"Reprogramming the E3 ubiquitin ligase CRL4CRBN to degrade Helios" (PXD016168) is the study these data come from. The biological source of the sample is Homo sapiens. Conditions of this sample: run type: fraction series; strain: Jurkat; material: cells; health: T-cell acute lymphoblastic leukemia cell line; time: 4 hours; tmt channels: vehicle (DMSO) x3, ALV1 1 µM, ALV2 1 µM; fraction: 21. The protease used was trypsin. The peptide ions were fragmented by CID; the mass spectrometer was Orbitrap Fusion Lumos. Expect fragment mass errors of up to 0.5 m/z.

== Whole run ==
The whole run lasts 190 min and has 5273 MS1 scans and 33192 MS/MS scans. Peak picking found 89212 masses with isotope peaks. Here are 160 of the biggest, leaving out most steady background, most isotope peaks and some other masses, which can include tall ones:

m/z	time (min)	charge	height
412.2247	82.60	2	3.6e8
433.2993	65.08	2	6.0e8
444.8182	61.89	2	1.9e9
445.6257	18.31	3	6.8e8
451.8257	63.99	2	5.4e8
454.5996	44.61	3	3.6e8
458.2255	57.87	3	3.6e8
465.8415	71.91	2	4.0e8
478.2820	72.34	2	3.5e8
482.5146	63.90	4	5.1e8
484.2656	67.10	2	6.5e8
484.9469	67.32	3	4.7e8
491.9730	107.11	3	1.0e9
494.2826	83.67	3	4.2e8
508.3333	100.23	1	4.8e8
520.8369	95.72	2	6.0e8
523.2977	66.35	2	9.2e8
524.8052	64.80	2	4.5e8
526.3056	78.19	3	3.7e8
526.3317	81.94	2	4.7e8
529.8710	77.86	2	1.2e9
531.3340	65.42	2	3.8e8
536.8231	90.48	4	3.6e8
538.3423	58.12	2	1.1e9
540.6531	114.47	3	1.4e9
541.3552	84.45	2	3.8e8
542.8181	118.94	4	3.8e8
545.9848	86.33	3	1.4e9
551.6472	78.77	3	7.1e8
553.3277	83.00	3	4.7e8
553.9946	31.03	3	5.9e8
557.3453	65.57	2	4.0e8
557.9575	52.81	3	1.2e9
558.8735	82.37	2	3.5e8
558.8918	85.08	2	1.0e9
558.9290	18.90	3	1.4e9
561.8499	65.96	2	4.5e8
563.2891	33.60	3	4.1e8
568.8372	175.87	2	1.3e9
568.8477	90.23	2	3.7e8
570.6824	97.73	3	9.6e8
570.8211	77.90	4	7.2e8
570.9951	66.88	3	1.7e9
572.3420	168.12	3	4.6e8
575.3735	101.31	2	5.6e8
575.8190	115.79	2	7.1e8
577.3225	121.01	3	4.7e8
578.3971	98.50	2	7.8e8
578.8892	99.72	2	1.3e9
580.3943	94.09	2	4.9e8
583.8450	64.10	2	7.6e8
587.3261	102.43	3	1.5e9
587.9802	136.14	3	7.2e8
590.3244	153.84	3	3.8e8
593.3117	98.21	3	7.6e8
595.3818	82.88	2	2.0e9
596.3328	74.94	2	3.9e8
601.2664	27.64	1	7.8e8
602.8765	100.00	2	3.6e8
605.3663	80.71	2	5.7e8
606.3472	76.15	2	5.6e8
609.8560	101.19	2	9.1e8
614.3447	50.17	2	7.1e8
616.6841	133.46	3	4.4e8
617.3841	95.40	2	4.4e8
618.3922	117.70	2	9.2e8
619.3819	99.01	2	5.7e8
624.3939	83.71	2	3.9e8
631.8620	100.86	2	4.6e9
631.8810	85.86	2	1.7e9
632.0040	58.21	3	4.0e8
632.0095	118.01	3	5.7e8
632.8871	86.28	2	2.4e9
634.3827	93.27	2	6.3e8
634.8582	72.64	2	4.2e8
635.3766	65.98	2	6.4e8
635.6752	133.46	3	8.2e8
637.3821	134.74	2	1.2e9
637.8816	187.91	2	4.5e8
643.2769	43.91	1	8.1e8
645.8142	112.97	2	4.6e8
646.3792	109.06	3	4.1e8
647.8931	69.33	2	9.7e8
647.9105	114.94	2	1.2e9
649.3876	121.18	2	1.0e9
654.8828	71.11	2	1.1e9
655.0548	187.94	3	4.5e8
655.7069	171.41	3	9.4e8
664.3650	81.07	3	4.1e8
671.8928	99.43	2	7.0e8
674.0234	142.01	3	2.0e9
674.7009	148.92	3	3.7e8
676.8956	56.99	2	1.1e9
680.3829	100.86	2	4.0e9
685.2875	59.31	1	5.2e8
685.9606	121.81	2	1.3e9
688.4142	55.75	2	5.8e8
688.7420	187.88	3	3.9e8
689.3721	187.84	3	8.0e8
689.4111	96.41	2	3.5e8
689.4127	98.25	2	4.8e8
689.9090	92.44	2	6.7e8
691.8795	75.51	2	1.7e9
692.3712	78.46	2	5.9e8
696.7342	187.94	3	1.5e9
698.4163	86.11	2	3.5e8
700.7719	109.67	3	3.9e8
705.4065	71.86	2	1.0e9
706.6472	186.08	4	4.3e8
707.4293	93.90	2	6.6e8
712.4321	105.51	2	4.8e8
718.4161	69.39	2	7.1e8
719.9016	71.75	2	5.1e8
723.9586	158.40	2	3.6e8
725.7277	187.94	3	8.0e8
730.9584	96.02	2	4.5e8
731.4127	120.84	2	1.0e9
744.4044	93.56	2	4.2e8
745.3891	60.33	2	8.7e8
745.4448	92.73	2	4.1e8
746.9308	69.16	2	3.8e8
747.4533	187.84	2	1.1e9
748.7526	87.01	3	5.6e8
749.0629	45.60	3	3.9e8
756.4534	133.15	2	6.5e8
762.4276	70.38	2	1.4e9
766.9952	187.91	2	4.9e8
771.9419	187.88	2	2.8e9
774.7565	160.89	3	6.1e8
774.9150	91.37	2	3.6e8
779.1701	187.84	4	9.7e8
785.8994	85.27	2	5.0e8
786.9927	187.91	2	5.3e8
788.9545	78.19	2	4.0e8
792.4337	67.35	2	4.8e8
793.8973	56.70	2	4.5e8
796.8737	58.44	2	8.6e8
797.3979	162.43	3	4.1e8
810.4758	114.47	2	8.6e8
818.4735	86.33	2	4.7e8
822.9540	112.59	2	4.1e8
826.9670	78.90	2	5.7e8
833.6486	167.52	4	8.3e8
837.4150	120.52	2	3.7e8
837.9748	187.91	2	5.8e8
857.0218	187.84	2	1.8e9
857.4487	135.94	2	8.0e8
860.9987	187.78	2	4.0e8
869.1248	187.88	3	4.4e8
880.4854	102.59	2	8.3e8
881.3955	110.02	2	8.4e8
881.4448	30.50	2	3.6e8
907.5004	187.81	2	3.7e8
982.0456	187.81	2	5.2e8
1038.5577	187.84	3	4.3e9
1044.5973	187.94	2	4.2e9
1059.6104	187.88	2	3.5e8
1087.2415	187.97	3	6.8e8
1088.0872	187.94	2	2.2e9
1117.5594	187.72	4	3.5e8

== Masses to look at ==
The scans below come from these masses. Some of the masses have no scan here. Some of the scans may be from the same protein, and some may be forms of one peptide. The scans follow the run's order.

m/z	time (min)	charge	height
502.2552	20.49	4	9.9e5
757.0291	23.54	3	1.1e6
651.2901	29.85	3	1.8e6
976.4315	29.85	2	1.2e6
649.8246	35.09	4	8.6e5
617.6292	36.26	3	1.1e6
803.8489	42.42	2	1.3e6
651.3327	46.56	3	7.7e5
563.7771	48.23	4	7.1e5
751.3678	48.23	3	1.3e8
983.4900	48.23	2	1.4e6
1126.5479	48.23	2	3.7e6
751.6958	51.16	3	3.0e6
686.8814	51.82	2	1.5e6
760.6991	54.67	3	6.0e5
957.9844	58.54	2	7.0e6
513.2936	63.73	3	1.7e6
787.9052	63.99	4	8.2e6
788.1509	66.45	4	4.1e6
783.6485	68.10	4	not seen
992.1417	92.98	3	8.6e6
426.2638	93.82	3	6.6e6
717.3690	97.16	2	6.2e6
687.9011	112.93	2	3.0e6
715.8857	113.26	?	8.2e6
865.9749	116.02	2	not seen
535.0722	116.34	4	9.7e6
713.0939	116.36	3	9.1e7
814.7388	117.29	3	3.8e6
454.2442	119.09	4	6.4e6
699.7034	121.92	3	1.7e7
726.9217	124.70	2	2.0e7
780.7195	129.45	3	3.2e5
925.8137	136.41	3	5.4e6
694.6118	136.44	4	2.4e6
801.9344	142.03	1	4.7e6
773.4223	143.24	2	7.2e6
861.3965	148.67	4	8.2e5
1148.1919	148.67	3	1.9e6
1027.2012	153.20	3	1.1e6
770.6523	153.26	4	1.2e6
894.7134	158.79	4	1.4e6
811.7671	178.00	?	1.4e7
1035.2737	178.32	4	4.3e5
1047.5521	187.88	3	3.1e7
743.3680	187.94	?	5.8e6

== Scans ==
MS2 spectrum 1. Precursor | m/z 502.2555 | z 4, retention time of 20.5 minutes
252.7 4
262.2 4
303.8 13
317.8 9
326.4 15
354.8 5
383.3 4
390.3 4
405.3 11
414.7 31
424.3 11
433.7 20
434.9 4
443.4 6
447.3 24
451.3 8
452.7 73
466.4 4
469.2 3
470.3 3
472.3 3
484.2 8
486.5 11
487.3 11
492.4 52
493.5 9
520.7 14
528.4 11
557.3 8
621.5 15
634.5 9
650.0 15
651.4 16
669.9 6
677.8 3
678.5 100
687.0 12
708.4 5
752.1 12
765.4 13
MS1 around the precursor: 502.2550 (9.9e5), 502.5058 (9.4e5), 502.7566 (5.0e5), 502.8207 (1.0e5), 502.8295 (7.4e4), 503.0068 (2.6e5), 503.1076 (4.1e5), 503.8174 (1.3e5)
Hits: {"[+229.1629]-GHPIPHGGMQGGFGGQSR": 0.99}
Matched peaks:
  252.7 y5 2+
  262.2 y2
  317.8 b4 2+
  326.4 y6 2+
  354.8 y7 2+
  383.3 y8 2+
  390.3 y3
  414.7 b10 3+
  424.3 b2
  447.3 y4
  452.7 b12 3+
  487.3 y5-NH3
  528.4 y16 3+
  557.3 b9 2+
  621.5 b10 2+
  634.5 b4
  650.0 b11 2+
  651.4 y6
  678.5 b12 2+
  687.0 y14 2+
  708.4 y7
  752.1 b13 2+
  765.4 y8

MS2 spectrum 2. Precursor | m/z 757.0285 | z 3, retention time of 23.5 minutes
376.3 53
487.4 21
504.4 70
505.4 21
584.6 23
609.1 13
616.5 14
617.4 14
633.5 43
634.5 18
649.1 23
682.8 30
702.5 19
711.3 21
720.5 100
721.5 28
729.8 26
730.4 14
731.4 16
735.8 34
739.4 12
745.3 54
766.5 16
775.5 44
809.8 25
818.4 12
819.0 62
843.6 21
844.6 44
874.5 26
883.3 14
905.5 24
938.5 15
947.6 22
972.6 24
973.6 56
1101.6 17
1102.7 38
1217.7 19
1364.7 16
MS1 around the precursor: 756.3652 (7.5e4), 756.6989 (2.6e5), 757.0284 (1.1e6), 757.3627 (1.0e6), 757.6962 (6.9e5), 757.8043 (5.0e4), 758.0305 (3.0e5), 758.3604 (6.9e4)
Hits: {"[+229.1629]-N[+0.9840]SGQNLEEDM[+15.9949]GQSEQK[+229.1629]": 0.70, "[+229.1629]-NSGQ[+0.9840]NLEEDM[+15.9949]GQSEQK[+229.1629]": 0.15, "[+229.1629]-NSGQN[+0.9840]LEEDM[+15.9949]GQSEQK[+229.1629]": 0.10}
Matched peaks under the best match:
  376.3 y1
  487.4 y2-NH3 or b7 2+
  504.4 y2
  505.4 y2 13C
  584.6 y8 2+
  616.5 y3-NH3
  617.4 b4
  633.5 y3
  634.5 y3 13C
  649.1 y9 2+
  682.8 b10 2+
  702.5 y4-H2O or b11-H2O 2+
  711.3 b11 2+
  720.5 y4
  721.5 y4 13C
  731.4 b5
  766.5 b12-H2O 2+
  775.5 b12 2+
  819.0 b13 2+
  844.6 b6
  874.5 b14-H2O 2+
  883.3 b14 2+
  905.5 y6
  938.5 b15-H2O 2+
  947.6 b15 2+
  973.6 b7
  1102.7 b8
  1217.7 b9
  1364.7 b10

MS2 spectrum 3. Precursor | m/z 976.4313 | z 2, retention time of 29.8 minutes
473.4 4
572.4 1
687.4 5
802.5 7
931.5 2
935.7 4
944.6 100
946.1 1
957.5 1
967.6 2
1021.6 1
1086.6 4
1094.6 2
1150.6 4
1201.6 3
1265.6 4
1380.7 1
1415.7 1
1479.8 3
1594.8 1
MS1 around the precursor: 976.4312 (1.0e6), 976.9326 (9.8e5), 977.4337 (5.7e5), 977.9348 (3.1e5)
Hits: {"[+229.1629]-QDVDDEYSM[+15.9949]QYSAR": 0.99}
Matched peaks:
  473.4 b2
  572.4 b3
  687.4 b4
  802.5 b5
  931.5 b6
  1021.6 y8
  1094.6 b7
  1150.6 y9
  1265.6 y10
  1479.8 y12

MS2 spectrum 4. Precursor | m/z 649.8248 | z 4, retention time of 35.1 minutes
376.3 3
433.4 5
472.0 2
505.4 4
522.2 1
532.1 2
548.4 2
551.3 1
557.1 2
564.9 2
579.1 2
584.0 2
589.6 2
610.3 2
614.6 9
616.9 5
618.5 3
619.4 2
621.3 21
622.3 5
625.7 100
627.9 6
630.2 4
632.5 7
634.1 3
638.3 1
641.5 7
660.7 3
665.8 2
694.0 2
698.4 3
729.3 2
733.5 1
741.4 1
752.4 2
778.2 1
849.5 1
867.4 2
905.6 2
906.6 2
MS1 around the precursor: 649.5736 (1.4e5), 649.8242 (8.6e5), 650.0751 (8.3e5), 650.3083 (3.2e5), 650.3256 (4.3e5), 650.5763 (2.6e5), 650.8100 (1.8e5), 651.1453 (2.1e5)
Hits: {"[+229.1629]-EK[+229.1629]PETS[+79.9663]TENHGDDLEK[+229.1629]": 0.75, "[+229.1629]-EK[+229.1629]PET[+79.9663]STENHGDDLEK[+229.1629]": 0.15, "[+229.1629]-EK[+229.1629]PETST[+79.9663]ENHGDDLEK[+229.1629]": 0.05}
Matched peaks under the best match:
  376.3 y1
  505.4 y2
  557.1 b6-H3PO4 2+
  618.5 y3
  625.7 p-H3PO4 4+
  729.3 b9-H3PO4 2+
  905.6 y6

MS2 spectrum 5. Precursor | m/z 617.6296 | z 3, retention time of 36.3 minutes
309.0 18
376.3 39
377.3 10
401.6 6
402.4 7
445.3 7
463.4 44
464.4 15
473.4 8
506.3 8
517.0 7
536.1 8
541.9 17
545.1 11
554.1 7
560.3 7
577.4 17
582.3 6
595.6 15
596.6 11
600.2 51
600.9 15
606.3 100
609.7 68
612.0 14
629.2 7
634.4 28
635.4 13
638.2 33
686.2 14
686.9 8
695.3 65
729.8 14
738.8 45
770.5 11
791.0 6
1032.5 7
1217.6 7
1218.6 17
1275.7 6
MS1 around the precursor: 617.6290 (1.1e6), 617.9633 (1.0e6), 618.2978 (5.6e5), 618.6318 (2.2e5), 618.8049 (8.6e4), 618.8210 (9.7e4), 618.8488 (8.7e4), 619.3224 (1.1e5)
Hits: {"RPGLDFDDDGEGNSK[+229.1629]": 0.99}
Matched peaks:
  376.3 y1
  377.3 y1 13C
  445.3 y2-H2O
  463.4 y2
  464.4 y2 13C
  517.0 y8-H2O 2+
  545.1 b10 2+
  560.3 y3-NH3
  577.4 y3
  609.7 b11 2+
  612.0 p-H2O 3+
  634.4 y4
  635.4 y4 13C
  638.2 b12 2+
  729.8 b14-H2O 2+ or b14-NH3 2+
  738.8 b14 2+
  1032.5 y8-H2O
  1217.6 b11

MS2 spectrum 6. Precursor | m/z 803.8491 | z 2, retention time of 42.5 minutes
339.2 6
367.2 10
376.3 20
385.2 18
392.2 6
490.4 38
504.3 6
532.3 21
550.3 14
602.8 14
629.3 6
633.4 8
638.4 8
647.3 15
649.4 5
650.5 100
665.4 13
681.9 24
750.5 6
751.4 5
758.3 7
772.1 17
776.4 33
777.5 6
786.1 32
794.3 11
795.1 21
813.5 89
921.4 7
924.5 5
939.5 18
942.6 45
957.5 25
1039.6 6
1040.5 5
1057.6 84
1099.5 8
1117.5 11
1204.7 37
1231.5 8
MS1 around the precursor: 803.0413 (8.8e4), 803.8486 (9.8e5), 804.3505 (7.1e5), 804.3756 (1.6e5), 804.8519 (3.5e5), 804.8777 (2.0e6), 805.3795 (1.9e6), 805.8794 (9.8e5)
Hits: {"EDSAFDEYC[+57.0215]NK[+229.1629]": 0.99}
Matched peaks:
  376.3 y1
  385.2 b4-H2O
  490.4 y2
  532.3 b5-H2O
  550.3 b5
  602.8 y7 2+
  629.3 y8-H2O 2+
  633.4 y3-NH3
  638.4 y8 2+
  647.3 b6-H2O
  650.5 y3
  665.4 b6
  681.9 y9 2+
  776.4 b7-H2O
  777.5 b7-H2O 13C
  794.3 b7
  795.1 p-H2O 2+
  813.5 y4
  924.5 y5-H2O
  939.5 b8-H2O
  942.6 y5
  957.5 b8
  1039.6 y6-H2O
  1057.6 y6
  1099.5 b9-H2O
  1117.5 b9
  1204.7 y7
  1231.5 b10

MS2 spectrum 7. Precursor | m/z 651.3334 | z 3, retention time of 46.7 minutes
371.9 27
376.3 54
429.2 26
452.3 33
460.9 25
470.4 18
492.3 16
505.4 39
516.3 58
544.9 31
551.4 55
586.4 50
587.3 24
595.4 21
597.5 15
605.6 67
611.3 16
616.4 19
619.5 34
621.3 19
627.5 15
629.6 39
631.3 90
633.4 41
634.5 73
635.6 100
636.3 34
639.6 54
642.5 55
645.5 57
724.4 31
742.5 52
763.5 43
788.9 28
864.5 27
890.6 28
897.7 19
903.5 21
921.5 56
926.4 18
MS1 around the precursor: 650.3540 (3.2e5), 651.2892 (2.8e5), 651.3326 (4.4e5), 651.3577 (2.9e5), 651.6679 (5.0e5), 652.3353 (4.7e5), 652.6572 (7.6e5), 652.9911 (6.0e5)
Hits: {"[+229.1629]-YVLHC[+57.0215]Q[+0.9840]GTEEEK[+229.1629]": 0.95}
Matched peaks:
  371.9 b4 2+
  376.3 y1
  492.3 b2
  505.4 y2
  516.3 b6 2+
  544.9 b7 2+
  595.4 b8 2+
  605.6 b3 or y8 2+
  616.4 y3-H2O
  634.5 y3
  645.5 p-H2O 3+
  724.4 b10 2+
  742.5 b4
  763.5 y4
  788.9 b11 2+
  864.5 y5
  903.5 y6-H2O
  921.5 y6

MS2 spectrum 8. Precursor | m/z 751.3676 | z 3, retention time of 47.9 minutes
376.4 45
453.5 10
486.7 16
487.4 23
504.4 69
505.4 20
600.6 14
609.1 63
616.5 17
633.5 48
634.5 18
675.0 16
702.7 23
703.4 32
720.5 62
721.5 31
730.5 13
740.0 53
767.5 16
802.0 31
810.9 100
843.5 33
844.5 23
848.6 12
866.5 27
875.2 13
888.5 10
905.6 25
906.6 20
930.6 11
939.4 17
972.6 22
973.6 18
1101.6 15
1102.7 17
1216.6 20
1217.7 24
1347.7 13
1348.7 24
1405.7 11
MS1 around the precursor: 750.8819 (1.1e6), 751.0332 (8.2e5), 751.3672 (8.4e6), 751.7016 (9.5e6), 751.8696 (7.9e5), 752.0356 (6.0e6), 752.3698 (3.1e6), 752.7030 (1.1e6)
Hits: {"[+229.1629]-NSGQNLEEDMGQSEQK[+229.1629]": 0.99}
Matched peaks:
  376.4 y1
  453.5 y6 2+
  487.4 y2-NH3
  504.4 y2
  505.4 y2 13C
  609.1 b9 2+
  616.5 b4 or y3-NH3
  633.5 y3
  634.5 y3 13C
  720.5 y4
  721.5 y4 13C
  730.5 b5
  843.5 b6
  844.5 b6 13C
  848.6 y5
  875.2 b14 2+
  888.5 y6-NH3
  905.6 y6
  939.4 b15 2+
  972.6 b7
  1101.6 b8
  1216.6 b9
  1347.7 b10

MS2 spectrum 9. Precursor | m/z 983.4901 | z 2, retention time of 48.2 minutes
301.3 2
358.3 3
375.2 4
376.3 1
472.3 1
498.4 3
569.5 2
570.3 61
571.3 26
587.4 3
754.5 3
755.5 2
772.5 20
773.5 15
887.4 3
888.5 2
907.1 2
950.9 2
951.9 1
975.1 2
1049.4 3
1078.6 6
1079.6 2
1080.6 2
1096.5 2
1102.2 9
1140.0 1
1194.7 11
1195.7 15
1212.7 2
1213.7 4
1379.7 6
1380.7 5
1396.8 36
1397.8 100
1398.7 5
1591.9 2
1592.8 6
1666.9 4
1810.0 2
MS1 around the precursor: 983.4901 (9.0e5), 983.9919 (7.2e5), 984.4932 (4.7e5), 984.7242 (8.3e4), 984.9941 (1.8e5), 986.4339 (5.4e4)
Hits: {"[+229.1629]-AGPDPSPVEDGQPDISR": 0.99}
Matched peaks:
  301.3 b1
  375.2 y3
  376.3 y3 13C
  472.3 y4-H2O
  570.3 b4
  571.3 b4 13C
  587.4 y5
  772.5 y7
  887.4 y8
  888.5 y8 13C
  1194.7 b10
  1195.7 y11-NH3
  1212.7 y11
  1396.8 y13

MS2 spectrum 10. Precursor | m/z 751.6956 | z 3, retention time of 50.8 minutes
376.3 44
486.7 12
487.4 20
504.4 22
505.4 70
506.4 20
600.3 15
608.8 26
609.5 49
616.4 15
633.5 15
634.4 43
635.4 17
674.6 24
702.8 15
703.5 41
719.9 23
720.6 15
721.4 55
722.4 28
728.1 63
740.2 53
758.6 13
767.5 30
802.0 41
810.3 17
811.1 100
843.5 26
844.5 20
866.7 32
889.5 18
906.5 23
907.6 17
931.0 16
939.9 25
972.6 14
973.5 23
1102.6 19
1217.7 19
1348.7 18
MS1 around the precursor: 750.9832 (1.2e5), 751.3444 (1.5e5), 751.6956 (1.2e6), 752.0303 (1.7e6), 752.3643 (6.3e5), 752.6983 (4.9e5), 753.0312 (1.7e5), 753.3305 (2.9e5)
Compared with scan 8, the neutral mass is about 0.98 Da heavier. The peaks in common include that scan's b6, b7, b9 2+ and y1.
Hits: {"[+229.1629]-NSGQNLEEDMGQSEQ[+0.9840]K[+229.1629]": 0.70, "[+229.1629]-NSGQNLEEDMGQ[+0.9840]SEQK[+229.1629]": 0.10, "[+229.1629]-N[+0.9840]SGQNLEEDMGQSEQK[+229.1629]": 0.05, "[+229.1629]-NSGQN[+0.9840]LEEDMGQSEQK[+229.1629]": 0.05}
Matched peaks under the best match:
  376.3 y1
  487.4 y2-H2O
  505.4 y2
  506.4 y2 13C
  608.8 b9 2+
  616.4 b4
  634.4 y3
  635.4 y3 13C
  674.6 b10 2+
  702.8 b11 2+
  721.4 y4
  722.4 y4 13C
  810.3 b13 2+ or y12-H2O 2+
  843.5 b6
  889.5 y6-NH3
  906.5 y6
  939.9 b15 2+
  972.6 b7

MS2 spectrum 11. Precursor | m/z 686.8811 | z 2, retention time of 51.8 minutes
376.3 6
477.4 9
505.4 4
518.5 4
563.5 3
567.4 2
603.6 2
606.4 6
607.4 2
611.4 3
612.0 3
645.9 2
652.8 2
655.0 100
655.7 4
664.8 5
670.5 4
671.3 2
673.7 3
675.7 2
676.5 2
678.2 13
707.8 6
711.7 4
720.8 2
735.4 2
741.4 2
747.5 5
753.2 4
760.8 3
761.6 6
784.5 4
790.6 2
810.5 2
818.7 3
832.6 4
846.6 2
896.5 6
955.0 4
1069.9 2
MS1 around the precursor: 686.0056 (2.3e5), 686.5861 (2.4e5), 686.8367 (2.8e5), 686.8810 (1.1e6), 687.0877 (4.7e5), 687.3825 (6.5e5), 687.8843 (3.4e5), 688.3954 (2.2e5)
Hits: {"[+229.1629]-SFVAM[+15.9949]DTK[+229.1629]": 0.90}
Matched peaks:
  376.3 y1
  477.4 y2
  563.5 b3
  606.4 a4
  678.2 p-H2O 2+
  810.5 y5
  896.5 b6

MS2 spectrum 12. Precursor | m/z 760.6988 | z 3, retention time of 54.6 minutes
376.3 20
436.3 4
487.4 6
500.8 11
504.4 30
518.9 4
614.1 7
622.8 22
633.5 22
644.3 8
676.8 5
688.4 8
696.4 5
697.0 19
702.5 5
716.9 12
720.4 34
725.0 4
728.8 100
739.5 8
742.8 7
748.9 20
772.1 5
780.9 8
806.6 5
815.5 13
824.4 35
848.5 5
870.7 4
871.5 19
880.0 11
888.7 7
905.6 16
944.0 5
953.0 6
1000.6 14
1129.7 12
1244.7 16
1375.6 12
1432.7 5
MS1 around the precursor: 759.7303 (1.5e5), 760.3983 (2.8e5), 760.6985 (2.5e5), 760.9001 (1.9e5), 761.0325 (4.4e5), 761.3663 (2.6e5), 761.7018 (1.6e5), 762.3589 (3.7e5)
Compared with scan 8, this peptide measures about 27.99 Da heavier. Recurring here: scan 8's y1, y2, y3, y4, y5 and y6. Moved by the same mass, divided by the ion's charge: that scan's b6 to 871.5, b7 to 1000.6, b8 to 1129.7, b9 to 1244.7, b9 2+ to 622.8.
Hits: {"[+229.1629]-NS[+27.9949]GQNLEEDMGQSEQK[+229.1629]": 0.85, "anything else": 0.15}
Matched peaks:
  376.3 y1
  436.3 b6 2+
  487.4 y2-NH3
  500.8 b7 2+
  504.4 y2
  518.9 y7 2+
  622.8 b9 2+
  633.5 y3
  644.3 b4
  688.4 b10 2+
  696.4 y10-H2O 2+
  702.5 y4-H2O
  716.9 b11 2+
  720.4 y4
  772.1 b12-H2O 2+
  780.9 b12 2+
  815.5 b13-H2O 2+
  824.4 b13 2+
  848.5 y5
  871.5 b6
  880.0 b14-H2O 2+
  905.6 y6
  944.0 b15-H2O 2+
  953.0 b15 2+
  1000.6 b7
  1129.7 b8
  1244.7 b9
  1375.6 b10
  1432.7 b11

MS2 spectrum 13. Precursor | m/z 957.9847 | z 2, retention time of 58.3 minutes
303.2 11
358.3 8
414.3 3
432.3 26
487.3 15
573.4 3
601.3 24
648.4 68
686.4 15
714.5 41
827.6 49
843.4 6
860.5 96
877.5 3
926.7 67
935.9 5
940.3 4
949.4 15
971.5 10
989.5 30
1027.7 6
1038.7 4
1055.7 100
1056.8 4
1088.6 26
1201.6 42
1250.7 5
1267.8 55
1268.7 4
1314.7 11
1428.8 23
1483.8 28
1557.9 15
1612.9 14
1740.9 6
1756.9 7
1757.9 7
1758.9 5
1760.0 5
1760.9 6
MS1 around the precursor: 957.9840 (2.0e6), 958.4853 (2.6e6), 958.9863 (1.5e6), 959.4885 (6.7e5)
Hits: {"[+229.1629]-QENILVEPDTDEQR": 0.99}
Matched peaks:
  303.2 y2
  358.3 b1
  414.3 y3-H2O
  432.3 y3
  487.3 b2
  573.4 a3
  601.3 b3
  648.4 y5
  686.4 a4
  714.5 b4
  827.6 b5
  843.4 y7-NH3
  860.5 y7
  926.7 b6
  949.4 p-H2O 2+
  971.5 y8-H2O
  989.5 y8
  1027.7 a7
  1038.7 b7-NH3
  1055.7 b7
  1056.8 b7 13C
  1088.6 y9
  1201.6 y10
  1250.7 b9-NH3
  1267.8 b9
  1268.7 b9 13C
  1314.7 y11
  1428.8 y12
  1483.8 b11
  1557.9 y13
  1612.9 b12
  1740.9 b13

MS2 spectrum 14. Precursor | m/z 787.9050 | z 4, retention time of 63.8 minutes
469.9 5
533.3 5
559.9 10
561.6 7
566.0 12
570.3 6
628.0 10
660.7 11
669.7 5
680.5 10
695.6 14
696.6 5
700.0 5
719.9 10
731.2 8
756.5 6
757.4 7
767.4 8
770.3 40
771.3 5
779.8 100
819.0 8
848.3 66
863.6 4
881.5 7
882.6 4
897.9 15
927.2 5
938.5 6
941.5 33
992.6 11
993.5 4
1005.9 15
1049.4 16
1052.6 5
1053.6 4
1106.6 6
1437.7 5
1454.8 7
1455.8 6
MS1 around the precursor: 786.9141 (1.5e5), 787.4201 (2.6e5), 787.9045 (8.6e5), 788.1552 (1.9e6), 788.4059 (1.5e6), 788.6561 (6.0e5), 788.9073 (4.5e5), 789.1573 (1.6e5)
Hits: {"[+229.1629]-SESFSNGNSESVHPALQRPAEPQVPVR": 0.99}
Matched peaks:
  533.3 b3
  559.9 y15-H2O 3+
  566.0 y15 3+
  628.0 y17 3+
  680.5 b4
  695.6 y6
  696.6 y6 13C
  700.0 y19 3+
  719.9 b18 3+
  731.2 y13 2+
  767.4 b5
  779.8 y14 2+
  819.0 b21 3+
  848.3 y15 2+
  863.6 b6-H2O
  881.5 b6
  882.6 b6 13C
  897.9 y16 2+
  938.5 b7
  941.5 y17 2+
  992.6 y9
  993.5 y9 13C
  1005.9 y18 2+
  1049.4 y19 2+
  1052.6 b8
  1053.6 b8 13C
  1437.7 b12-NH3
  1454.8 b12
  1455.8 b12 13C

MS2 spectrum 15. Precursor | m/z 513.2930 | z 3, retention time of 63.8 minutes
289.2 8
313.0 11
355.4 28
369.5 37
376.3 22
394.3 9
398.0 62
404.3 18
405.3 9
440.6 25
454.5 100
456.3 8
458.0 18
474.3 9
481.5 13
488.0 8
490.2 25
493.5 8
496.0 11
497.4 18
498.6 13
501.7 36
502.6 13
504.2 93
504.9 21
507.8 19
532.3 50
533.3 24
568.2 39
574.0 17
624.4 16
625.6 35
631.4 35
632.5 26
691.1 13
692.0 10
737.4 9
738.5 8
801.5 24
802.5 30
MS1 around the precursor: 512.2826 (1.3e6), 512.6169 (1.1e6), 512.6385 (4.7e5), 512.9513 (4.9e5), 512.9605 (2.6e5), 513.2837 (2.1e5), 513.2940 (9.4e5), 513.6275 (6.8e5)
Hits: {"[+229.1629]-HGSLIGLVQDNR": 0.99}
Matched peaks:
  289.2 y2
  313.0 b4 2+
  369.5 b5 2+
  398.0 b6 2+
  404.3 y3
  454.5 b7 2+
  458.0 y8 2+
  493.5 b3-H2O
  504.2 b8 2+
  532.3 y4
  568.2 b9 2+
  624.4 b4
  625.6 b10 2+
  631.4 y5
  801.5 y7

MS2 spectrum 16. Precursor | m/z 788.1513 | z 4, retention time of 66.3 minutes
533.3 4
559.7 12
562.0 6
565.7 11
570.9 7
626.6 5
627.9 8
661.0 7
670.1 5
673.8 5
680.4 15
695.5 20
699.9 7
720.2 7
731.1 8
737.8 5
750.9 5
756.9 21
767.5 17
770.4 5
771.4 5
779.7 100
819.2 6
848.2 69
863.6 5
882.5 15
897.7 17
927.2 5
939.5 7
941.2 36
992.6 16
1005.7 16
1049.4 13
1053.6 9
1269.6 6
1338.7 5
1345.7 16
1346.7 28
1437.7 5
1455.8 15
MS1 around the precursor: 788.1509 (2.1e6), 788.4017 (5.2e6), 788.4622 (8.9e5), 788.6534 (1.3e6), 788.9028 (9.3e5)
Against scan 14, this peptide measures about 0.99 Da heavier. The peaks in common include that scan's y15 2+, y15 3+, y16 2+, y17 2+, y17 3+, y18 2+, y19 2+ and y19 3+.
Hits: {"[+229.1629]-SESFSN[+0.9840]GNSESVHPALQRPAEPQVPVR": 0.95}
Matched peaks:
  533.3 b3
  565.7 y15 3+
  570.9 b9 2+
  627.9 y17 3+
  680.4 b4
  695.5 y6
  699.9 y19 3+
  731.1 y13 2+
  737.8 y20 3+
  756.9 y21 3+
  767.5 b5
  779.7 y14 2+
  848.2 y15 2+
  882.5 b6
  897.7 y16 2+
  939.5 b7
  941.2 y17 2+
  992.6 y9
  1005.7 y18 2+
  1049.4 y19 2+
  1053.6 b8
  1269.6 b10
  1338.7 b11-H2O
  1437.7 b12-H2O
  1455.8 b12

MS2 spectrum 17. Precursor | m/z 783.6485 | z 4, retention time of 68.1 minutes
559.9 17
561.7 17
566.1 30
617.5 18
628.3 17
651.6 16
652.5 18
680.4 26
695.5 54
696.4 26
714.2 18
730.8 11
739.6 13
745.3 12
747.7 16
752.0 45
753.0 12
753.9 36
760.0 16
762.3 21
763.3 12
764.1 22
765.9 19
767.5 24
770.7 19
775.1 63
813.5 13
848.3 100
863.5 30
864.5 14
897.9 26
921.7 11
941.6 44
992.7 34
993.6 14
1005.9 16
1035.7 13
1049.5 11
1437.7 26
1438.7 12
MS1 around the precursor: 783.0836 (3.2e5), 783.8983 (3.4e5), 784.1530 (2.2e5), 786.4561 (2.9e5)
Hits: {"[+229.1629]-SESFSN[-17.0265]GNSESVHPALQRPAEPQVPVR": 0.25, "[+229.1629]-SESFSNGN[-17.0265]SESVHPALQRPAEPQVPVR": 0.10, "anything else": 0.65}
Matched peaks under the best match:
  652.5 a4
  680.4 b4
  695.5 y6
  696.4 y6 13C
  714.2 b18 3+
  767.5 b5
  813.5 b21 3+
  848.3 y15 2+
  897.9 y16 2+
  992.7 y9
  993.6 y9 13C
  1005.9 y18 2+
  1035.7 b8
  1049.5 y19 2+
  1437.7 b12
  1438.7 b12 13C

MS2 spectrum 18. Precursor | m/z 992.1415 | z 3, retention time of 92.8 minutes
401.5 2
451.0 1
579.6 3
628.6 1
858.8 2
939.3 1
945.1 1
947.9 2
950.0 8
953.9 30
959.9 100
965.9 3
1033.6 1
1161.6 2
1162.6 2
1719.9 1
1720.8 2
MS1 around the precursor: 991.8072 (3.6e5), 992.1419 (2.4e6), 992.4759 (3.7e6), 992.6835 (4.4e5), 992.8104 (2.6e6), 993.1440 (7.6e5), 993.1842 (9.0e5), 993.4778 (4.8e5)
Hits: {"[+229.1629]-EESSELEQPFAQDTS[+79.9663]SVGPDRK[+229.1629]": 0.40, "[+229.1629]-EESSELEQPFAQDTSS[+79.9663]VGPDRK[+229.1629]": 0.30, "[+229.1629]-EESSELEQPFAQDT[+79.9663]SSVGPDRK[+229.1629]": 0.15}
Matched peaks under the best match:
  579.6 y9-H3PO4 2+
  959.9 p-H3PO4 3+
  1033.6 b7
  1161.6 b8
  1162.6 b8 13C
  1719.9 b13

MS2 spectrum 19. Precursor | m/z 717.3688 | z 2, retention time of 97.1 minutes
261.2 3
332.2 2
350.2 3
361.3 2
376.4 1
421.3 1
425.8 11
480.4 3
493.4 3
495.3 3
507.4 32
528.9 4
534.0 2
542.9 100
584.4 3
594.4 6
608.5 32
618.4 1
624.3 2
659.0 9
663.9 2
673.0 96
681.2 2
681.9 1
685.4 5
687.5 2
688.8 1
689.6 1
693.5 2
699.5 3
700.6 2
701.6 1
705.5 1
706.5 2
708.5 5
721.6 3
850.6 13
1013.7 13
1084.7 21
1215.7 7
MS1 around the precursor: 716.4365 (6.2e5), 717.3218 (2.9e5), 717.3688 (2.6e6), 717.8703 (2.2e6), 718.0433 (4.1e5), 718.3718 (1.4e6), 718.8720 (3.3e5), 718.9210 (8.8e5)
Hits: {"[+229.1629]-IHQIEYAMEA": 0.99}
Matched peaks:
  350.2 y3
  421.3 y4
  425.8 b5 2+
  480.4 b2
  507.4 b6 2+
  542.9 b7 2+
  584.4 y5
  608.5 b3
  673.0 b9 2+
  708.5 p-H2O 2+
  721.6 b4
  850.6 b5
  1013.7 b6
  1084.7 b7
  1215.7 b8

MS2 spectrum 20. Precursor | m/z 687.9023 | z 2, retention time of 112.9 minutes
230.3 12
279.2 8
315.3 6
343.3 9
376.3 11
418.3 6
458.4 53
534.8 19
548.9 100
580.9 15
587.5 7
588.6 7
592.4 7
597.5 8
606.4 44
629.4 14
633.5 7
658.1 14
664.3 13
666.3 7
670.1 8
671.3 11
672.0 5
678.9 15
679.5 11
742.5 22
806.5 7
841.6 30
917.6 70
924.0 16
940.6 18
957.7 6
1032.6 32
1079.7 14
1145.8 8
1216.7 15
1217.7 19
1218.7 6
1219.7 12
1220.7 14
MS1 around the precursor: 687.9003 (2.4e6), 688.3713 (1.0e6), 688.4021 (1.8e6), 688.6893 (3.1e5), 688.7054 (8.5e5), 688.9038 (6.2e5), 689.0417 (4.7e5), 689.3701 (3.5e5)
Hits: {"[+229.1629]-IDGNLVVRPY": 0.99}
Matched peaks:
  279.2 y2
  315.3 a1
  343.3 b1
  418.3 y3-NH3
  458.4 b2
  548.9 b8 2+
  588.6 b9-H2O 2+
  597.5 b9 2+
  629.4 b4
  633.5 y5
  678.9 p-H2O 2+
  742.5 b5
  841.6 b6
  917.6 y8
  940.6 b7
  1032.6 y9
  1079.7 b8-NH3

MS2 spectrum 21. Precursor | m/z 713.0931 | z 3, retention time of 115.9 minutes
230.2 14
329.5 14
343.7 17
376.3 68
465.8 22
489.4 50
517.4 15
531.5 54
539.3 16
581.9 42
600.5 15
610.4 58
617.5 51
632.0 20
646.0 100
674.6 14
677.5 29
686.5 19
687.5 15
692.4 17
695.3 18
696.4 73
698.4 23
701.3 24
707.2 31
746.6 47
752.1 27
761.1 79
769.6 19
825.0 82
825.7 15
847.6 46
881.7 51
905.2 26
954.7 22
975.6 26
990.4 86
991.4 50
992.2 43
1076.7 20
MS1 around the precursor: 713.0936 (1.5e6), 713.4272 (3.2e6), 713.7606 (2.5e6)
Hits: {"[+229.1629]-LM[+15.9949]K[+229.1629]DISQNFPIK[+229.1629]": 0.95}
Matched peaks:
  376.3 y1
  489.4 y2
  581.9 b6 2+
  646.0 y9 2+ or b7 2+
  707.2 p-H2O 3+
  847.6 y5 or b3
  881.7 b11 2+
  975.6 y6

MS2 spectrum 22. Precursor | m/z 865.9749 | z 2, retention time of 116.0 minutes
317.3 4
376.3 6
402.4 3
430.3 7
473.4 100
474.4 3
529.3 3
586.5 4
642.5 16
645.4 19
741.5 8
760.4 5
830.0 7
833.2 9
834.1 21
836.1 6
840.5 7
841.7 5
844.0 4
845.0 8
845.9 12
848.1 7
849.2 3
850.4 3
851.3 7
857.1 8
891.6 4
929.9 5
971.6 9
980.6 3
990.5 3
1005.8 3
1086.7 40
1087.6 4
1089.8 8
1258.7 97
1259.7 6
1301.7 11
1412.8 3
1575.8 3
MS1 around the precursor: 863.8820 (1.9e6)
Hits: {"[+229.1629]-SLPDVVMN[+0.9840]GDPK[+229.1629]": 0.99}
Matched peaks:
  317.3 b1
  376.3 y1
  402.4 a2
  430.3 b2
  473.4 y2
  474.4 y2 13C
  642.5 b4
  645.4 y4
  741.5 b5
  760.4 y5
  840.5 b6
  841.7 b6 13C
  857.1 p-H2O 2+
  891.6 y6
  971.6 b7
  990.5 y7
  1086.7 b8
  1087.6 b8 13C
  1089.8 y8
  1258.7 b10
  1259.7 b10 13C
  1301.7 y10

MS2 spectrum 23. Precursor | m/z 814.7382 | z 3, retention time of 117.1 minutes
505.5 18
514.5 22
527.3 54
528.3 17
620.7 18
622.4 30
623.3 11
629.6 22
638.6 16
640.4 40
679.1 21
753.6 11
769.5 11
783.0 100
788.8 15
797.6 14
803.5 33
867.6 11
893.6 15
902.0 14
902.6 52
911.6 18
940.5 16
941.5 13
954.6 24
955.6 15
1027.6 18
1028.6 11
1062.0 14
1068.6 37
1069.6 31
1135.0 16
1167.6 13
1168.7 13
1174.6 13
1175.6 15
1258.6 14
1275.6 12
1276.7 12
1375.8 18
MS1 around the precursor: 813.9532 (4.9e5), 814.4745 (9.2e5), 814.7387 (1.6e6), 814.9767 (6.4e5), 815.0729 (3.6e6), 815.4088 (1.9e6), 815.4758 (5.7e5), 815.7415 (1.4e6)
Hits: {"[+229.1629]-YNDFGNSFTVNSNLISHQR": 0.99}
Matched peaks:
  514.5 b7 2+
  527.3 y4
  528.3 y4 13C
  622.4 b3
  629.6 b9-H2O 2+
  638.6 b9 2+
  640.4 y5
  679.1 b10-H2O 2+
  753.6 y6
  769.5 b4
  788.8 b12 2+
  867.6 y7
  902.0 b14 2+
  940.5 b6
  941.5 b6 13C
  954.6 y8
  955.6 y8 13C
  1027.6 b7
  1028.6 b7 13C
  1068.6 y9
  1069.6 y9 13C
  1135.0 b18 2+
  1167.6 y10
  1174.6 b8
  1258.6 b9-NH3
  1275.6 b9

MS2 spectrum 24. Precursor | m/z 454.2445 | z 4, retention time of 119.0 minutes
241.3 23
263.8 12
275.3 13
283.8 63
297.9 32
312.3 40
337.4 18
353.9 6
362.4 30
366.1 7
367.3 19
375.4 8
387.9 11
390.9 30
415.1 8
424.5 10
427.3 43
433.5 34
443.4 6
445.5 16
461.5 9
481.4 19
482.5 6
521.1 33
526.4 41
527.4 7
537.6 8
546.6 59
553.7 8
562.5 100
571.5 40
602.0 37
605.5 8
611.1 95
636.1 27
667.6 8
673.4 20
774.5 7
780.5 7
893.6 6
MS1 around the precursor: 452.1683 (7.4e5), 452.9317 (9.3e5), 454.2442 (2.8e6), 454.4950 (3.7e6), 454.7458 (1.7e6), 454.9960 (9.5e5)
Hits: {"[+229.1629]-HNIEGIFTFVDHR": 0.99}
Matched peaks:
  241.3 b2 2+
  263.8 y4 2+
  297.9 b3 2+
  312.3 y2
  337.4 y5 2+
  362.4 b4 2+
  367.3 b1
  387.9 y6 2+
  390.9 b5 2+
  427.3 y3
  445.5 y11 3+
  461.5 y7 2+
  481.4 b2
  482.5 b2 13C
  521.1 b7 2+
  526.4 y4
  527.4 y4 13C
  537.6 y9-H2O 2+
  546.6 y9 2+
  562.5 b8-H2O 2+
  571.5 b8 2+
  611.1 y10 2+
  636.1 b9-H2O 2+
  667.6 y11 2+
  673.4 y5
  774.5 y6
  780.5 b5
  893.6 b6

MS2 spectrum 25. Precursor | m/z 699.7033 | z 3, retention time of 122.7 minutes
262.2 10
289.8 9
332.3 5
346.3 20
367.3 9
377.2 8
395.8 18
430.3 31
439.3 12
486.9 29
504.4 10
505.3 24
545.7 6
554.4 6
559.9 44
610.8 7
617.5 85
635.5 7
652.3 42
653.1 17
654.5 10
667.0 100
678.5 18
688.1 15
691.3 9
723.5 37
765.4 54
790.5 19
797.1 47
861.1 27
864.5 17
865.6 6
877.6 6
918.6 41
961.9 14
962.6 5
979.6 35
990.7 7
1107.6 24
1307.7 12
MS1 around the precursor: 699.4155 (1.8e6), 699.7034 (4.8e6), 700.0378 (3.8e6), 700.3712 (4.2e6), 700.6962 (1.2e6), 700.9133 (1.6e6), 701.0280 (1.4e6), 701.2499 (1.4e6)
Hits: {"[+229.1629]-HPNIVSLQDVLM[+15.9949]QDSR": 0.99}
Matched peaks:
  262.2 y2
  289.8 b3 2+
  346.3 b4 2+
  367.3 b1
  377.2 y3
  395.8 b5 2+
  439.3 b6 2+
  486.9 b7-H2O 2+
  505.3 y4
  554.4 y9 2+
  559.9 b8 2+
  610.8 y10 2+
  617.5 b9 2+
  652.3 y5
  654.5 y11 2+
  667.0 b10 2+
  723.5 b11 2+
  765.4 y6
  790.5 b5
  797.1 b12 2+
  861.1 b13 2+
  864.5 y7
  865.6 y7 13C
  877.6 b6
  918.6 b14 2+
  961.9 b15 2+
  979.6 y8
  990.7 b7
  1107.6 y9
  1307.7 y11

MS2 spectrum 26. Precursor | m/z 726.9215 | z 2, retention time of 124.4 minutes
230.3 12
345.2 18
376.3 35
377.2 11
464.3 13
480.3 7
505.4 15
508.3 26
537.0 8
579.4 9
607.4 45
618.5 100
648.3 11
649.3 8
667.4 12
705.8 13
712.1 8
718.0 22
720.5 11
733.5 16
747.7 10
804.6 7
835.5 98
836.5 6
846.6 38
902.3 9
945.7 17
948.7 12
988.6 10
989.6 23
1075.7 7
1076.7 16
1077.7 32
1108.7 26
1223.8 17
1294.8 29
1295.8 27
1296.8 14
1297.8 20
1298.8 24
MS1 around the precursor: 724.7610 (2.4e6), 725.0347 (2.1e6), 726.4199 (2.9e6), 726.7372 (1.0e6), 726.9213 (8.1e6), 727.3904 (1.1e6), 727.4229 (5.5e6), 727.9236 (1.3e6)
Hits: {"[+229.1629]-DYVIDLEK[+229.1629]": 0.99}
Matched peaks:
  345.2 b1
  376.3 y1
  377.2 y1 13C
  464.3 y6-H2O 2+
  480.3 a2
  505.4 y2
  508.3 b2
  579.4 a3
  607.4 b3
  618.5 y3
  718.0 p-H2O 2+
  720.5 b4
  733.5 y4
  835.5 b5
  836.5 b5 13C
  846.6 y5
  945.7 y6
  948.7 b6
  1077.7 b7
  1108.7 y7

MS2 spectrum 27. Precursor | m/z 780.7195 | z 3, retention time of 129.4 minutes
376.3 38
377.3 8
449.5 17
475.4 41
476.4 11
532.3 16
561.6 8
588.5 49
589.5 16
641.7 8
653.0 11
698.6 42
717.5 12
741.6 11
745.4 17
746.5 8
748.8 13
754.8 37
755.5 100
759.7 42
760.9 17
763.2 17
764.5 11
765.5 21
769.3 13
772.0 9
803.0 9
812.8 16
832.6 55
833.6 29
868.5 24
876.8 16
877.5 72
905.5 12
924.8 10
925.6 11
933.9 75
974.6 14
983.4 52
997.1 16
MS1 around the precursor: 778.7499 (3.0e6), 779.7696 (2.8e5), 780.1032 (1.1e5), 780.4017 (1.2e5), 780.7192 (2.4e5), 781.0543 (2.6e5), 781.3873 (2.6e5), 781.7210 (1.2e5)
Hits: {"[+229.1629]-HMSEFMEC[+57.0215]NLN[+0.9840]ELVK[+229.1629]": 0.95}
Matched peaks:
  376.3 y1
  377.3 y1 13C
  475.4 y2
  476.4 y2 13C
  561.6 b7 2+
  588.5 y3
  589.5 y3 13C
  641.7 b8 2+
  698.6 b9 2+
  717.5 y4
  754.8 b10 2+
  812.8 b11 2+
  832.6 y5
  833.6 y5 13C
  876.8 b12 2+
  983.4 b14 2+

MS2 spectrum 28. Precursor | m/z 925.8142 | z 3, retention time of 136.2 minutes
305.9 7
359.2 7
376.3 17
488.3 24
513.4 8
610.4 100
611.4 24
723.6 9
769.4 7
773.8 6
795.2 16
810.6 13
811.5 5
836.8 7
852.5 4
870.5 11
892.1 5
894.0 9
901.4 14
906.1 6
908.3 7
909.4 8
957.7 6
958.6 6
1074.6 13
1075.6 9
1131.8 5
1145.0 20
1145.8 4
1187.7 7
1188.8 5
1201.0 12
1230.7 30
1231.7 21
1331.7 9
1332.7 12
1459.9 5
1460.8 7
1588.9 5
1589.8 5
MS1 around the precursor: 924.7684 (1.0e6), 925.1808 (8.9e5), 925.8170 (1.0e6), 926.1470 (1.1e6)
Hits: {"[+229.1629]-EEPPSTGFGVTQETEFSIPHK[+229.1629]": 0.99}
Matched peaks:
  305.9 y3 2+
  359.2 b1
  376.3 y1
  488.3 b2
  513.4 y2
  610.4 y3
  611.4 y3 13C
  723.6 y4
  769.4 b5
  773.8 y11 2+
  795.2 b13 2+
  810.6 y5
  811.5 y5 13C
  852.5 b6-H2O
  870.5 b6
  901.4 b15-H2O 2+ or b15-NH3 2+
  909.4 b7-H2O
  957.7 y6
  1074.6 b8 or b18-H2O 2+
  1131.8 b9
  1145.0 y19 2+
  1187.7 y8
  1188.8 y8 13C
  1201.0 b20 2+
  1230.7 b10
  1231.7 b10 13C
  1331.7 b11
  1459.9 b12
  1588.9 b13
  1589.8 b13 13C

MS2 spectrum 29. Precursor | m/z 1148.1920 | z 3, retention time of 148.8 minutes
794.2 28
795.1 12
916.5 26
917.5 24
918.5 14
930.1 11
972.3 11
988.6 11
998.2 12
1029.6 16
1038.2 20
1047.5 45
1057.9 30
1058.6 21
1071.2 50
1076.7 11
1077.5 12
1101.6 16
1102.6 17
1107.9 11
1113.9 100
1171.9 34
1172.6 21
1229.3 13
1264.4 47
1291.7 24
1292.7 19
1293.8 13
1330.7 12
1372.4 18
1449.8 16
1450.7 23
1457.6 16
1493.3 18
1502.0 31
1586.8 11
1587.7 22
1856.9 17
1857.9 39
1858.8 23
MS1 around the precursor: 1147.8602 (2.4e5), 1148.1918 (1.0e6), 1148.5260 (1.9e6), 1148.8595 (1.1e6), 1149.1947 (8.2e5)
Hits: {"[+229.1629]-LAEEEDLFDSAHPEEGDLDLASESTAHAQS": 0.90}
Matched peaks:
  794.2 b12 2+
  916.5 b6
  917.5 y9
  918.5 y9 13C
  988.6 y10 or y19-H2O 2+
  1029.6 b7
  1057.9 b17 2+
  1076.7 y21 2+
  1101.6 y11
  1171.9 b19 2+
  1264.4 y24 2+
  1291.7 b9
  1292.7 b9 13C
  1449.8 b11
  1450.7 y27 2+
  1586.8 b12
  1856.9 y18

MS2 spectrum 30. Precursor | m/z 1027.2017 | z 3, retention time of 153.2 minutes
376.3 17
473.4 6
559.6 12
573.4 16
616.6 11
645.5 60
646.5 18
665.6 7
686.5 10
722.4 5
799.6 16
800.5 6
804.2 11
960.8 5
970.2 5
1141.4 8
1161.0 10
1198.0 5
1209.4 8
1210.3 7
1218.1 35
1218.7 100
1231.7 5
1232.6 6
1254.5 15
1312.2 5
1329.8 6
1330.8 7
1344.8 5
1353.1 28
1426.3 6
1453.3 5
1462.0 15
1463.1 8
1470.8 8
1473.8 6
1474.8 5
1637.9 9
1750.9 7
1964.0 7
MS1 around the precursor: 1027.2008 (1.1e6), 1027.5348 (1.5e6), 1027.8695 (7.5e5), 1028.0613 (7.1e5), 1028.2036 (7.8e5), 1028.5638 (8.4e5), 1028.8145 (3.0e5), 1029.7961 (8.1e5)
Hits: {"[+229.1629]-DIDLIC[+57.0215]SNALEYNPDK[+229.1629]DPGDK[+229.1629]": 0.99}
Matched peaks:
  376.3 y1
  473.4 y2-H2O
  559.6 y6 2+
  573.4 b3
  616.6 b9 2+
  645.5 y4
  646.5 y4 13C
  665.6 y8 2+
  686.5 b4
  722.4 y9 2+
  799.6 b5
  800.5 b5 13C
  804.2 y10 2+
  960.8 y13 2+
  1141.4 y16 2+
  1161.0 b16 2+
  1198.0 y17 2+
  1218.1 b17 2+
  1231.7 b9
  1232.6 y7
  1254.5 y18 2+
  1329.8 y8
  1344.8 b10
  1353.1 b20 2+
  1473.8 b11
  1474.8 b11 13C
  1750.9 b13

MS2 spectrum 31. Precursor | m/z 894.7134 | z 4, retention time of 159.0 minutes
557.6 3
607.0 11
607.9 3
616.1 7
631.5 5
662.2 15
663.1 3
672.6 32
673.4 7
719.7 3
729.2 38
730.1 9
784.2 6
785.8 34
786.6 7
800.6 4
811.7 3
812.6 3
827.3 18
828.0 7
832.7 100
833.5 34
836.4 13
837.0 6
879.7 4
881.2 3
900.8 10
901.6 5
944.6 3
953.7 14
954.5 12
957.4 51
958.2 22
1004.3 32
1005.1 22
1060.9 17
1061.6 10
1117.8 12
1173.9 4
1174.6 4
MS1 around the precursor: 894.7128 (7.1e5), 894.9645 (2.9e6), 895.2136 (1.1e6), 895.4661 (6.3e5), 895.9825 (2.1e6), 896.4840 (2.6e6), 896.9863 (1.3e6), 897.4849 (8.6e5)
Hits: {"[+229.1629]-EQSLHYGSVLLITELPEDGC[+57.0215]TEEDVRK[+229.1629]": 0.90}
Matched peaks:
  631.5 y3
  662.2 y9 2+
  672.6 b10 2+
  729.2 b11 2+
  785.8 b12 2+
  832.7 y12 2+
  836.4 b13 2+
  900.8 b14 2+
  953.7 y14 2+
  957.4 b15 2+
  1004.3 y15 2+ or y6
  1060.9 y16 2+
  1173.9 y18 2+

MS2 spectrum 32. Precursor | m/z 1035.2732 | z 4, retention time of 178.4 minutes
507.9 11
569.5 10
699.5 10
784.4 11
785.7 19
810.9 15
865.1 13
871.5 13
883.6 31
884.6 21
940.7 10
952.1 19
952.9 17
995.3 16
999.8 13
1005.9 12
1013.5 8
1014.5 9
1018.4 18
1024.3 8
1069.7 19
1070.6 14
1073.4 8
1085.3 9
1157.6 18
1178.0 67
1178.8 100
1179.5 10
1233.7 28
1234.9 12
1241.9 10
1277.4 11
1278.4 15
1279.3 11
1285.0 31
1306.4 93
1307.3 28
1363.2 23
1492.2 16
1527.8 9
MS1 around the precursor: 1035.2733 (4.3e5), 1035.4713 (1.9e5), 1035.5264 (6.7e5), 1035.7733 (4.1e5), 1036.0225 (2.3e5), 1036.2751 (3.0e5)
Hits: {"[+229.1629]-LLLEGQGESGGGSLGAQPLLQPSHYGQSGISMSHMDLR with an M+1 precursor": 0.80, "anything else": 0.20}
Matched peaks:
  569.5 b3
  785.7 y21 3+
  871.5 y7-H2O
  883.6 b6
  884.6 b6 13C
  940.7 b7
  952.1 y17 2+
  1069.7 b8
  1070.6 b8 13C
  1178.0 y21 2+
  1233.7 y11
  1241.9 y22 2+
  1277.4 y23 2+
  1527.8 b14

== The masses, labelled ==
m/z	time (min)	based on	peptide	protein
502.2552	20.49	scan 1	[+229.1629]-GHPIPHGGMQGGFGGQSR	SAFB
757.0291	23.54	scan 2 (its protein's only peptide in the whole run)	[+229.1629]-N[+0.9840]SGQNLEEDM[+15.9949]GQSEQK[+229.1629] (site uncertain)	GRPEL1 (rests on one peptide)
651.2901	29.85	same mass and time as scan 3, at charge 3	[+229.1629]-QDVDDEYSM[+15.9949]QYSAR	SMARCA2
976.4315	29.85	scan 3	[+229.1629]-QDVDDEYSM[+15.9949]QYSAR	SMARCA2
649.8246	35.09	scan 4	[+229.1629]-EK[+229.1629]PETS[+79.9663]TENHGDDLEK[+229.1629] (site uncertain)	ATAD2B
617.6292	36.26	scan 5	RPGLDFDDDGEGNSK[+229.1629]	ARNT
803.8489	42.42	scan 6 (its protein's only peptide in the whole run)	EDSAFDEYC[+57.0215]NK[+229.1629]	ANKRD11 (rests on one peptide)
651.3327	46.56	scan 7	[+229.1629]-YVLHC[+57.0215]Q[+0.9840]GTEEEK[+229.1629]	ETF1
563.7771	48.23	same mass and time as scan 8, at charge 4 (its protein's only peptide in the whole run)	[+229.1629]-NSGQNLEEDMGQSEQK[+229.1629]	GRPEL1 (rests on one peptide)
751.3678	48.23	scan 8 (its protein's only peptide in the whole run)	[+229.1629]-NSGQNLEEDMGQSEQK[+229.1629]	GRPEL1 (rests on one peptide)
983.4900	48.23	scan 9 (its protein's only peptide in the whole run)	[+229.1629]-AGPDPSPVEDGQPDISR	INTS6 (rests on one peptide)
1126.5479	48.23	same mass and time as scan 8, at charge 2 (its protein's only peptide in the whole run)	[+229.1629]-NSGQNLEEDMGQSEQK[+229.1629]	GRPEL1 (rests on one peptide)
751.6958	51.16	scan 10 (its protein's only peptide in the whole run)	[+229.1629]-NSGQNLEEDMGQSEQ[+0.9840]K[+229.1629] (site uncertain)	GRPEL1 (rests on one peptide)
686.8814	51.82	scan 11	[+229.1629]-SFVAM[+15.9949]DTK[+229.1629]	VWA8
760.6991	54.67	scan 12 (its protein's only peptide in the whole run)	[+229.1629]-NS[+27.9949]GQNLEEDMGQSEQK[+229.1629]	GRPEL1 (rests on one peptide)
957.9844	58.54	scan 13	[+229.1629]-QENILVEPDTDEQR	GINS4
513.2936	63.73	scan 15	[+229.1629]-HGSLIGLVQDNR	DDX60
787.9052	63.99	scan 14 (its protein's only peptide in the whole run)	[+229.1629]-SESFSNGNSESVHPALQRPAEPQVPVR	MAP4K4 (rests on one peptide)
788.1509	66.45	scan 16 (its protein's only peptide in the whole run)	[+229.1629]-SESFSN[+0.9840]GNSESVHPALQRPAEPQVPVR	MAP4K4 (rests on one peptide)
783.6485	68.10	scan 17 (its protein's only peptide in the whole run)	[+229.1629]-SESFSN[-17.0265]GNSESVHPALQRPAEPQVPVR (only a guess)	MAP4K4, if the peptide is right (rests on one peptide)
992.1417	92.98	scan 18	[+229.1629]-EESSELEQPFAQDTS[+79.9663]SVGPDRK[+229.1629] (site uncertain)	SAFB (or a close relative)
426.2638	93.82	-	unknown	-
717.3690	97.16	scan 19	[+229.1629]-IHQIEYAMEA	PSMA1
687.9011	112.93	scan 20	[+229.1629]-IDGNLVVRPY	CYB5R3
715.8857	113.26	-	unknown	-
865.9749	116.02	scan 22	[+229.1629]-SLPDVVMN[+0.9840]GDPK[+229.1629]	NFS1
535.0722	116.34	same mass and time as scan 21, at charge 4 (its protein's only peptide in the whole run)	[+229.1629]-LM[+15.9949]K[+229.1629]DISQNFPIK[+229.1629]	UGGT2 (rests on one peptide)
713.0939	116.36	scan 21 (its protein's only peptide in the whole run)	[+229.1629]-LM[+15.9949]K[+229.1629]DISQNFPIK[+229.1629]	UGGT2 (rests on one peptide)
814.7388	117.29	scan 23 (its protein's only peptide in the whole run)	[+229.1629]-YNDFGNSFTVNSNLISHQR	ZNF3 (rests on one peptide)
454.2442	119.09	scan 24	[+229.1629]-HNIEGIFTFVDHR	ARNT
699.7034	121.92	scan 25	[+229.1629]-HPNIVSLQDVLM[+15.9949]QDSR	CDK1
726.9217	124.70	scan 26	[+229.1629]-DYVIDLEK[+229.1629]	GINS4
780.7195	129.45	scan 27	[+229.1629]-HMSEFMEC[+57.0215]NLN[+0.9840]ELVK[+229.1629]	PSMA1
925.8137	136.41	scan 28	[+229.1629]-EEPPSTGFGVTQETEFSIPHK[+229.1629]	VWA8
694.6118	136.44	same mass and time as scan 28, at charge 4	[+229.1629]-EEPPSTGFGVTQETEFSIPHK[+229.1629]	VWA8
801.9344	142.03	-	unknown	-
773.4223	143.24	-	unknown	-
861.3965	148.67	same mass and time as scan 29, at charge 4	[+229.1629]-LAEEEDLFDSAHPEEGDLDLASESTAHAQS	SAFB (or a close relative)
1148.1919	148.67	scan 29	[+229.1629]-LAEEEDLFDSAHPEEGDLDLASESTAHAQS	SAFB (or a close relative)
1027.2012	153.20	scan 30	[+229.1629]-DIDLIC[+57.0215]SNALEYNPDK[+229.1629]DPGDK[+229.1629]	ATAD2B
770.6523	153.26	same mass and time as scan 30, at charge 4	[+229.1629]-DIDLIC[+57.0215]SNALEYNPDK[+229.1629]DPGDK[+229.1629]	ATAD2B
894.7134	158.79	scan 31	[+229.1629]-EQSLHYGSVLLITELPEDGC[+57.0215]TEEDVRK[+229.1629]	ZNF638
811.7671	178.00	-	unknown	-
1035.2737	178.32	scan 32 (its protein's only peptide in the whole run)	[+229.1629]-LLLEGQGESGGGSLGAQPLLQPSHYGQSGISMSHMDLR with an M+1 precursor (uncertain)	STAT6, if the peptide is right (rests on one peptide)
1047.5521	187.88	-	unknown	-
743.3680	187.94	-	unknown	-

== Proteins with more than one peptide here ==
- Scans 1, 18 and 29: 3 peptides of Scaffold attachment factor B1 (SAFB, Q15424). These scans cover residues 232-283 and 885-902 of its 915 residues. 2 of the peptides could also come from a close relative.
- Scans 4 and 30: 2 peptides of ATPase family AAA domain-containing protein 2B (ATAD2B, Q9ULI0). These scans cover residues 1026-1046 and 1316-1331 of its 1458 residues.
- Scans 5 and 24: 2 peptides of Aryl hydrocarbon receptor nuclear translocator (ARNT, P27540). These scans cover residues 44-58 and 367-379 of its 789 residues.
- Scans 11 and 28: 2 peptides of von Willebrand factor A domain-containing protein 8 (VWA8, A3KMH1). These scans cover residues 1314-1334 and 1880-1887 of its 1905 residues.
- Scans 13 and 26: 2 peptides of DNA replication complex GINS protein SLD5 (GINS4, Q9BRT9). These scans cover residues 179-200 of its 223 residues.
- Scans 19 and 27: 2 peptides of Proteasome subunit alpha type-1 (PSMA1, P25786). These scans cover residues 19-28 and 175-189 of its 263 residues.